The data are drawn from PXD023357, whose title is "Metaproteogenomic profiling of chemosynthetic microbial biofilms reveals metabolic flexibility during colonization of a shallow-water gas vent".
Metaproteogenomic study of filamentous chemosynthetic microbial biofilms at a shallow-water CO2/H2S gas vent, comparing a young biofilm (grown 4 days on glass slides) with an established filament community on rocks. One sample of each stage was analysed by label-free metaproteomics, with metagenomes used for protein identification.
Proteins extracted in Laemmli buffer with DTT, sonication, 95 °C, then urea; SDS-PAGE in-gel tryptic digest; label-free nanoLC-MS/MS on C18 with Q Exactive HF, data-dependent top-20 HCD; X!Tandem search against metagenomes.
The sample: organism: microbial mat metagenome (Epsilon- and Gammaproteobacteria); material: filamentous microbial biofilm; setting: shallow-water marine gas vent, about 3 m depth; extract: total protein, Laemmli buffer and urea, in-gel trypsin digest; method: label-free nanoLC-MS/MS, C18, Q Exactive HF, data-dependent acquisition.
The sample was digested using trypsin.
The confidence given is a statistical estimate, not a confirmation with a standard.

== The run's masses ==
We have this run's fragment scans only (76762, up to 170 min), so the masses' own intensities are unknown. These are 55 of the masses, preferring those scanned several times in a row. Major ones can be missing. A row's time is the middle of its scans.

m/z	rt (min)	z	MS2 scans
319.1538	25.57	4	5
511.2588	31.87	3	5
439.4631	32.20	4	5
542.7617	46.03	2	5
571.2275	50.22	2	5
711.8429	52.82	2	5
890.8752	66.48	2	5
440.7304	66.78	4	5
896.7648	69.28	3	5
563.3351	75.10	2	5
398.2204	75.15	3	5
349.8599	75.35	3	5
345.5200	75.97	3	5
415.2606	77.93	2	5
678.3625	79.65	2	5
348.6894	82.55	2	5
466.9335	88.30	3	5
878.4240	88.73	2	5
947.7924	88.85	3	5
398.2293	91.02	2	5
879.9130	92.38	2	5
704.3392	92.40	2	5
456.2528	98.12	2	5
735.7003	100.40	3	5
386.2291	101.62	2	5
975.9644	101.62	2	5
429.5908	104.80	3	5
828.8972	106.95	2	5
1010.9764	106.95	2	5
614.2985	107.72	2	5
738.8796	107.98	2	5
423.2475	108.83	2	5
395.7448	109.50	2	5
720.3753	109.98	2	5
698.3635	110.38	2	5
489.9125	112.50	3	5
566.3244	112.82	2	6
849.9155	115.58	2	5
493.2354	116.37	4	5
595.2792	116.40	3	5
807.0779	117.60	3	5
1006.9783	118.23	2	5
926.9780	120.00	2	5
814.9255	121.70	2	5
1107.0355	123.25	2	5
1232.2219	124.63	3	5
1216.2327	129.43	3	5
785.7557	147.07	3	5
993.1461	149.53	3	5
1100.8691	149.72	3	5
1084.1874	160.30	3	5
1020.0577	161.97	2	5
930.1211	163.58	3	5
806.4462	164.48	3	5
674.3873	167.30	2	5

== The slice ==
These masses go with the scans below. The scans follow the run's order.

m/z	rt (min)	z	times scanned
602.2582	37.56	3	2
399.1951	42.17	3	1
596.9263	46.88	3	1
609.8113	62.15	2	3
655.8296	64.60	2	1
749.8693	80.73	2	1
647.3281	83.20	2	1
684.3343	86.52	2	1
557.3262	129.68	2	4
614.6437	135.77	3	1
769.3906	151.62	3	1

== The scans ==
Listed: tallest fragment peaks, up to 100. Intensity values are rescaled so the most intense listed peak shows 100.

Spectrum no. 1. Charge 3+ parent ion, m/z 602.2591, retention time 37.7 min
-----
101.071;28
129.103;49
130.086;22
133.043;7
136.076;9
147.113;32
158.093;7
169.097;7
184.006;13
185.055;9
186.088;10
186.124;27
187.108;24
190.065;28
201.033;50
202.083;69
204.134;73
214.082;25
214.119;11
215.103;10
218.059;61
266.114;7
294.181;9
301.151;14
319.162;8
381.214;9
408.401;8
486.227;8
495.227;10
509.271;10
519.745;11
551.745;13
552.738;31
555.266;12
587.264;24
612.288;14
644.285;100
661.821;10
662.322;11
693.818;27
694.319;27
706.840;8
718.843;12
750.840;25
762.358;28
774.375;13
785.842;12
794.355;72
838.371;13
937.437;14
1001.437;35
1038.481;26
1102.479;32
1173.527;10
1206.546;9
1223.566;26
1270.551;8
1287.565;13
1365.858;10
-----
Ion assignments: y1-H2O 129.10 | y1-NH3 130.09 | imm. C(cam) 133.04 | imm. Y 136.08 | y1 147.11 | int NA-CO 158.09 | int NA 186.09 | y2-H2O 186.12 | y2-NH3 187.11 | a2 190.07 | int SN 202.08 | y2 204.13 | int NV 214.12 | b2 218.06 | y3-H2O 301.15 | y3 319.16 | y9-CH4SO++ 519.75 | y9++ 551.75 | y10-CH4SO++ 555.27 | y10++ 587.26 | y11-CH4SO++ 612.29 | y11++ 644.29 | y12-CH4SO++ 661.82 | y12-CH4SO++ 13C 662.32 | y12++ 693.82 | y12++ 13C 694.32 | y13-CH4SO++ 718.84 | y13++ 750.84 | y14-CH4SO++ 762.36 | y7-CH4SO 774.38 | y14-NH3++ 785.84 | y14++ 794.36 | y7 838.37 | y8-CH4SO 937.44 | y8 1001.44 | y9-CH4SO 1038.48 | y9 1102.48 | y10 1173.53 | y11-CH4SO 1223.57 | y11 1287.57
Peptide matches:
  GC[Carbamidomethyl]SNVNATYSM[Oxidation]RD[Methyl]DGK, probability 60%
  GC[Carbamidomethyl]SNVNATYSM[Oxidation]R[Methyl]DDGK, probability 20%
These differ only in where the modification sits.

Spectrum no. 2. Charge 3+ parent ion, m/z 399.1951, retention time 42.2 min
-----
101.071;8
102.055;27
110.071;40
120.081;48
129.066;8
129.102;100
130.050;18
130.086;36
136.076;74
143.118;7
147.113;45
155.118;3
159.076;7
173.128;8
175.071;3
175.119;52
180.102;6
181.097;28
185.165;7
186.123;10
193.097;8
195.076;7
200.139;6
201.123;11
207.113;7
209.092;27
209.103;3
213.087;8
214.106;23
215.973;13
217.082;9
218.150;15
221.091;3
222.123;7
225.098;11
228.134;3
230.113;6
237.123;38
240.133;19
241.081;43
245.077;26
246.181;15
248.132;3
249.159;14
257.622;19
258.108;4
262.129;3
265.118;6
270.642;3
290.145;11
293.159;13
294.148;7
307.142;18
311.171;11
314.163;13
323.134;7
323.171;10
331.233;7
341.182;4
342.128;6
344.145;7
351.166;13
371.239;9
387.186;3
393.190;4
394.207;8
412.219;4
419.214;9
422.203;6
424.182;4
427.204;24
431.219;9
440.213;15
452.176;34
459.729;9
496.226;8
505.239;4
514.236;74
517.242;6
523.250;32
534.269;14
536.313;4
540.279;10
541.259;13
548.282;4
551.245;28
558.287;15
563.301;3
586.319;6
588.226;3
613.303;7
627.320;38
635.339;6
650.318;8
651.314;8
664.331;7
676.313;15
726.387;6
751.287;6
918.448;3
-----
Ion assignments: a1 101.07 | imm. E 102.06 | imm. H 110.07 | y1 175.12 | b2-NH3 209.09 | y3++ 214.11 | y4++ 257.62 | y2 290.15 | y5++ 314.16 | b3-H2O 323.13 | int PDE 342.13 | int DEV 344.15 | p-H2O+++ 393.19 | y7-H2O++ 419.21 | y3 427.20 | b4-H2O 452.18 | y4-H2O 496.23 | y4 514.24 | b5-H2O 551.25 | y5 627.32 | b6-H2O 664.33 | y6 726.39
Peptide matches:
  QPDEVLSHDR, probability 99%

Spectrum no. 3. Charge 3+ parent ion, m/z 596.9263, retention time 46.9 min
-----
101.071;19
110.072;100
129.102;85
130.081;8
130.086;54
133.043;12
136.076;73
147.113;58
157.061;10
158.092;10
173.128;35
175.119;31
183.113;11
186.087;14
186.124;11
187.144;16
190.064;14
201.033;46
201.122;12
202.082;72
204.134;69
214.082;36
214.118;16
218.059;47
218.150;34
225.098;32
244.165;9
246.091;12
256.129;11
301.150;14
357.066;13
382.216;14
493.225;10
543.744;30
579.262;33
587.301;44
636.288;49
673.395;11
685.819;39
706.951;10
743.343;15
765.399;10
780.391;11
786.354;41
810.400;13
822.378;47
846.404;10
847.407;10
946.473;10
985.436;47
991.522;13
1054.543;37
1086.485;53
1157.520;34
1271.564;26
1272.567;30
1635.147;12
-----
Ion assignments: y1-H2O 129.10 | y1-NH3 130.09 | imm. C(cam) 133.04 | imm. Y 136.08 | y1 147.11 | int NA-CO 158.09 | int NA 186.09 | y2-H2O 186.12 | a2 190.06 | int SN 202.08 | y2 204.13 | int NV 214.12 | b2 218.06 | y3-H2O 301.15 | y8++ 493.23 | y9++ 543.74 | y10++ 579.26 | y11++ 636.29 | y12++ 685.82 | y14++ 786.35 | y7 822.38 | y8 985.44 | y9 1086.49 | y10 1157.52 | y11 1271.56 | y11 13C 1272.57
Peptide matches:
  GC[Carbamidomethyl]SNVNATYSMRD[Methyl]DGK, probability 50%
  GC[Carbamidomethyl]SNVNATYSMRDD[Methyl]GK, probability 20%
  GC[Carbamidomethyl]SNVNATYSMR[Methyl]DDGK, probability 15%
These differ only in where the modification sits.

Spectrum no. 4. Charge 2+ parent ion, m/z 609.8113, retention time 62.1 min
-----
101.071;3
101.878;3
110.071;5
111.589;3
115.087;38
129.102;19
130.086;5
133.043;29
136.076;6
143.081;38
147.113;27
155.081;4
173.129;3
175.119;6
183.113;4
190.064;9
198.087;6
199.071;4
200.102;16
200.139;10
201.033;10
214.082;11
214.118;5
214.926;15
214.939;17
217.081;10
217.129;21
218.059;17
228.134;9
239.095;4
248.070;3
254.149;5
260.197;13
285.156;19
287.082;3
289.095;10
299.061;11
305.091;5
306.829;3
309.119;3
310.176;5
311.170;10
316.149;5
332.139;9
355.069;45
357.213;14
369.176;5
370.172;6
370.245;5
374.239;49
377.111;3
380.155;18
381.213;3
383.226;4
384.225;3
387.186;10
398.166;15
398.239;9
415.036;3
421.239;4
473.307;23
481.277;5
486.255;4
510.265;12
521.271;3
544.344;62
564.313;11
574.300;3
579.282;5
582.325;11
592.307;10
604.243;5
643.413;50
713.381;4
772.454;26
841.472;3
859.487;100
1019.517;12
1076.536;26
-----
Ion assignments: -
Peptide matches: unknown

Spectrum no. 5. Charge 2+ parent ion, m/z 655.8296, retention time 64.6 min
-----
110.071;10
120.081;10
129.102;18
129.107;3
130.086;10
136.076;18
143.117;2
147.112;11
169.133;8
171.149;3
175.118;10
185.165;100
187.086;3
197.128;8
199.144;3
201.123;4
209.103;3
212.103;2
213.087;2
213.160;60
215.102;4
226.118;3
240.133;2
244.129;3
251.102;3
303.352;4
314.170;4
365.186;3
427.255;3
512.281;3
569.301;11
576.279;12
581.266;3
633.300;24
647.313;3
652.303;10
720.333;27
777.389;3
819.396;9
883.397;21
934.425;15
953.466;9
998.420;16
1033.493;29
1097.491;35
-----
Ion assignments: y1-H2O 129.10 | y1-NH3 130.09 | imm. Y 136.08 | y1 147.11 | int VV-CO 171.15 | a2 185.17 | int VV 199.14 | y2-NH3 201.12 | int PN 212.10 | b2 213.16 | int VD 215.10 | int YS 251.10 | int VVD 314.17 | y3 365.19 | b4 427.26 | y5-CH4SO 512.28 | y6-CH4SO 569.30 | y5 576.28 | y6 633.30 | y7 720.33 | y8-CH4SO 819.40 | y8 883.40 | y9-CH4SO 934.43 | y9 998.42 | y10-CH4SO 1033.49 | y10 1097.49
Peptide matches:
  IVVDYSGPNM[Oxidation]AK at M+1, probability 98%

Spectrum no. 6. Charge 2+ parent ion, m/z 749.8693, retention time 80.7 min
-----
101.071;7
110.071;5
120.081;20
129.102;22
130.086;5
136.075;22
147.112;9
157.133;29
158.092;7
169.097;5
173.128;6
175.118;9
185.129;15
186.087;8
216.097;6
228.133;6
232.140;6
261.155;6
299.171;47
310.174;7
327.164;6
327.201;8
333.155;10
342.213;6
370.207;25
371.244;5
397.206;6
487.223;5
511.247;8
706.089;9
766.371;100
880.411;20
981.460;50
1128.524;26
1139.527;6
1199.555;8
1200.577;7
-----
Ion assignments: imm. F 120.08 | y1-H2O 129.10 | y1-NH3 130.09 | imm. Y 136.08 | y1 147.11 | a2 157.13 | int NA-CO 158.09 | b2 185.13 | int NA 186.09 | int TN 216.10 | int LN 228.13 | b3 299.17 | y2 310.17 | int NAF 333.16 | a4 342.21 | b4 370.21 | y3 397.21 | y4 511.25 | y7 766.37 | y8 880.41 | y9 981.46 | y10 1128.52 | y11 1199.56
Peptide matches:
  ALNAFTNPGTNSYK at M+1, probability 99%

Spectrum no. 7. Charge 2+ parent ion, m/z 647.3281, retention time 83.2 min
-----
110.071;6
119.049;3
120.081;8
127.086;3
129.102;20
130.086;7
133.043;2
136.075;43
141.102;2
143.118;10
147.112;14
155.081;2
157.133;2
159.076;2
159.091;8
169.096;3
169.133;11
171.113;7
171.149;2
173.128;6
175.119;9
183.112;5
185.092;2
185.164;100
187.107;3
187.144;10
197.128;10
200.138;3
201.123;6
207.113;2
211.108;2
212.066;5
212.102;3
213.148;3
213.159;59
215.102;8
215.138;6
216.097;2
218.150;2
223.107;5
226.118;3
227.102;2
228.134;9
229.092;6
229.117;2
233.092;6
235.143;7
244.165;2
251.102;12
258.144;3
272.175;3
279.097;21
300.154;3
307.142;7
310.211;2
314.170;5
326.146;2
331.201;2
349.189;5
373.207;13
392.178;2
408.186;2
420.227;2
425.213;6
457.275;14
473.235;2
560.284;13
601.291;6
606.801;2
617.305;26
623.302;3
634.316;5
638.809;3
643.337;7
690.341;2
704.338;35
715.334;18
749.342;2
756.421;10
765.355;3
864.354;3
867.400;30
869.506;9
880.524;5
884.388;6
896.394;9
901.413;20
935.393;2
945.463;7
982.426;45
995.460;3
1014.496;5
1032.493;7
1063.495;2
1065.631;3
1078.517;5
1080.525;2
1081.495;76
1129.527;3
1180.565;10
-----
Ion assignments: int GP-CO 127.09 | y1-H2O 129.10 | y1-NH3 130.09 | imm. Y 136.08 | y1 147.11 | int GP 155.08 | a2 185.16 | int VD-CO 187.11 | y2-H2O 200.14 | y2-NH3 201.12 | int PN 212.10 | b2 213.16 | int VD 215.10 | y2 218.15 | int YS-CO 223.11 | int YS-H2O 233.09 | int YS 251.10 | int DY 279.10 | int VVD 314.17 | y3 349.19 | y5 560.28 | y6 617.31 | p-NH3++ 638.81 | y7 704.34 | y8 867.40 | b9 945.46 | y9 982.43 | y10 1081.50 | b11-H2O 1129.53 | y11 1180.57
Peptide matches:
  IVVDYSGPNMAK, probability 99%

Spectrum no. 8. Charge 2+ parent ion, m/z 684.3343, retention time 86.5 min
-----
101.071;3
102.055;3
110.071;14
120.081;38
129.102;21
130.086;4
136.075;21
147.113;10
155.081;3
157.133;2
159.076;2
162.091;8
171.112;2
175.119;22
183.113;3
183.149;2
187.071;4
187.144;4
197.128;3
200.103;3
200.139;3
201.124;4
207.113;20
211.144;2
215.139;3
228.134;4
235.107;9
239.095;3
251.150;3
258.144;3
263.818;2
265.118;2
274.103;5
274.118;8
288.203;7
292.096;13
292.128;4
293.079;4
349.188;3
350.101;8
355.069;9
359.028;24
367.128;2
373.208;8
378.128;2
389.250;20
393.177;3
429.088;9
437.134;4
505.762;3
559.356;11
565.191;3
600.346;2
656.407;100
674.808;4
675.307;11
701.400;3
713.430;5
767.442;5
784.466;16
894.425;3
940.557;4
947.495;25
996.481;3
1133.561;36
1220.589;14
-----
Ion assignments: imm. Q 101.07 | imm. E 102.06 | imm. F 120.08 | int PG 155.08 | int GE-CO 159.08 | int GI 171.11 | y1 175.12 | int GE 187.07 | int IT-CO 187.14 | int IT-H2O 197.13 | a2 207.11 | int IT 215.14 | b2 235.11 | int SGE 274.10 | b3-H2O 274.12 | y2 288.20 | int M[Dioxidation]Q 292.10 | b3 292.13 | int EM[Dioxidation] 293.08 | int GEM[Dioxidation] 350.10 | y3 389.25 | int SGEM[Dioxidation] 437.13 | y5 559.36 | y6 656.41 | y7-NH3 767.44 | y7 784.47 | y8 947.50 | y10 1133.56 | y11 1220.59
Peptide matches:
  FSGEM[Dioxidation]QPGITLR, probability 90%

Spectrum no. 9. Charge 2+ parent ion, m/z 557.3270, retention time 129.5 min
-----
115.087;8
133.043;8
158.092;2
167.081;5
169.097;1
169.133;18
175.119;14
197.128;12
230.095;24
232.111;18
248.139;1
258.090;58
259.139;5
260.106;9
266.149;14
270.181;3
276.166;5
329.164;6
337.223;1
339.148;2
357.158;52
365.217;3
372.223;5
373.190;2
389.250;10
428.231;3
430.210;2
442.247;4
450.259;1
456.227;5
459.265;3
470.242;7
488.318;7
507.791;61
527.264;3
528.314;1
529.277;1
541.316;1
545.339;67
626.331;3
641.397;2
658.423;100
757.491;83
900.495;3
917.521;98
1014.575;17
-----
Ion assignments: imm. C(cam) 133.04 | y1-NH3 158.09 | a2 169.13 | y1 175.12 | b2 197.13 | int PC[Carbamidomethyl]-CO 230.10 | int C[Carbamidomethyl]V-CO 232.11 | int PC[Carbamidomethyl] 258.09 | y2-NH3 259.14 | int C[Carbamidomethyl]V 260.11 | int VLG 270.18 | y2 276.17 | a3 329.16 | b3-H2O 339.15 | b3 357.16 | y3-NH3 372.22 | int C[Carbamidomethyl]VL 373.19 | y3 389.25 | a4 428.23 | int C[Carbamidomethyl]VLG 430.21 | y8-H2O++ 450.26 | b4 456.23 | y8++ 459.27 | int PC[Carbamidomethyl]VL 470.24 | y4 488.32 | y9++ 507.79 | int PC[Carbamidomethyl]VLG 527.26 | y5-NH3 528.31 | y5 545.34 | b6 626.33 | y6-NH3 641.40 | y6 658.42 | y7 757.49 | y8-NH3 900.50 | y8 917.52 | y9 1014.58
Peptide matches:
  VPC[Carbamidomethyl]VLGVLTR, probability 99%

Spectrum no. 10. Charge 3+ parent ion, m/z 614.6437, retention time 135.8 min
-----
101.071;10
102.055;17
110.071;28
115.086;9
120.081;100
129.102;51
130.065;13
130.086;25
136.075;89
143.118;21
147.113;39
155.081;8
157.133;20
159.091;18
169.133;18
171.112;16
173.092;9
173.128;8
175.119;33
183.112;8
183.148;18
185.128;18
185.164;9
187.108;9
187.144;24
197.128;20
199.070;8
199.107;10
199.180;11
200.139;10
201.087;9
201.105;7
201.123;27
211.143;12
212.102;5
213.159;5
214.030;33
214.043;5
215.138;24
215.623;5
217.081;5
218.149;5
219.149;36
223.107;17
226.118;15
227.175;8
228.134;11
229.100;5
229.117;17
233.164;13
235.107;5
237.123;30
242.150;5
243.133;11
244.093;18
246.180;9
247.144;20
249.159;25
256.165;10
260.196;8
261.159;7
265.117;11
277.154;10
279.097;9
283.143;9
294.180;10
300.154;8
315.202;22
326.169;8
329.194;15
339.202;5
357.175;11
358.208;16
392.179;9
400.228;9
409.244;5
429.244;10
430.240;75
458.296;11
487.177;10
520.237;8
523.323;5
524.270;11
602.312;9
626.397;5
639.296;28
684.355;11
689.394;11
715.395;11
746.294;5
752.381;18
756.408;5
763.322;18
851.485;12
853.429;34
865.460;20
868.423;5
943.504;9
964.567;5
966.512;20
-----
Ion assignments: imm. Q 101.07 | imm. E 102.06 | y1-H2O 129.10 | y1-NH3 130.09 | imm. Y 136.08 | y1 147.11 | y2 246.18 | a2 249.16 | b2 277.15 | int NEI 357.18 | b3 392.18 | y3 409.24 | int DQNE 487.18 | b4 520.24 | y4 524.27 | y5 639.30 | b6-NH3 746.29 | y6 752.38 | b6 763.32 | y7 853.43 | y8 966.51
Peptide matches:
  LYDQNEILTIDDYVK, probability 99%

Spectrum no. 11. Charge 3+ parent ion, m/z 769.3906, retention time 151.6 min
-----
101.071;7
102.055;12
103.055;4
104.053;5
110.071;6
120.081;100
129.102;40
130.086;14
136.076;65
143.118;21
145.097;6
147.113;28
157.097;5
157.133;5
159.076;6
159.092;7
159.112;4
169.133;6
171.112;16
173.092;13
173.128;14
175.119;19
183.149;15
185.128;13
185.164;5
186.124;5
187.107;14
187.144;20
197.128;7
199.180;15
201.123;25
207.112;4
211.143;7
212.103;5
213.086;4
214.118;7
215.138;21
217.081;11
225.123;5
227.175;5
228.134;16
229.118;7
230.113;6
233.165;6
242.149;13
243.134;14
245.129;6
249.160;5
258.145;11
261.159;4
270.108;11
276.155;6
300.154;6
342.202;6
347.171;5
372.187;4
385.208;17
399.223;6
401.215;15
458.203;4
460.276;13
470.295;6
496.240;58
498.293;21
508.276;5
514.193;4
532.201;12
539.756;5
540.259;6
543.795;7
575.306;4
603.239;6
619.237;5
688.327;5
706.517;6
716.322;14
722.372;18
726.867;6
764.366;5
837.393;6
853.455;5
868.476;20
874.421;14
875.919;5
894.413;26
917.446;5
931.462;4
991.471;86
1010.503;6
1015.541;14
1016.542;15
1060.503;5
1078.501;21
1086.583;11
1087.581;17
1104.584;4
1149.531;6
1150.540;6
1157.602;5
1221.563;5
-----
Ion assignments: imm. E 102.06 | imm. F 120.08 | y1-H2O 129.10 | y1-NH3 130.09 | a2 143.12 | y1 147.11 | int GV 157.10 | int AI-CO 157.13 | int AS 159.08 | b2 171.11 | int AI 185.13 | int II-CO 199.18 | int DI-CO 201.12 | int AAS-H2O 212.10 | int AAA 214.12 | int IE-CO 215.14 | int IE-H2O 225.12 | int II 227.18 | int DI 229.12 | int AAS 230.11 | int IE 243.13 | y2-H2O 258.15 | int PGD 270.11 | y2 276.16 | int DAI 300.15 | int DII 342.20 | int AGFA 347.17 | b4 385.21 | y4 460.28 | a5 470.30 | y9++ 496.24 | b5 498.29 | int PGDFD 532.20 | y10++ 539.76 | y10++ 13C 540.26 | y5 575.31 | int PGDFDA 603.24 | y6 722.37 | y7 837.39 | b9 868.48 | y8 894.41 | y9 991.47 | b10 1015.54 | b10 13C 1016.54 | y10-H2O 1060.50 | y10 1078.50 | b11 1086.58 | y11 1149.53 | y11 13C 1150.54
Peptide matches:
  LGVDIIEAGFAAASPGDFDAIEK, probability 99%

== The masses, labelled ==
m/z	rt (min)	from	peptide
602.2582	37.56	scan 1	GC[Carbamidomethyl]SNVNATYSM[Oxidation]RD[Methyl]DGK (site uncertain)
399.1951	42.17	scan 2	QPDEVLSHDR
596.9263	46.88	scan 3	GC[Carbamidomethyl]SNVNATYSMRD[Methyl]DGK (site uncertain)
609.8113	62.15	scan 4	not assigned
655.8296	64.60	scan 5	IVVDYSGPNM[Oxidation]AK at M+1
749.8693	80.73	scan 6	ALNAFTNPGTNSYK at M+1
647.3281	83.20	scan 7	IVVDYSGPNMAK
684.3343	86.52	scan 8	FSGEM[Dioxidation]QPGITLR
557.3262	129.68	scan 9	VPC[Carbamidomethyl]VLGVLTR
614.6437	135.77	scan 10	LYDQNEILTIDDYVK
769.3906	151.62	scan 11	LGVDIIEAGFAAASPGDFDAIEK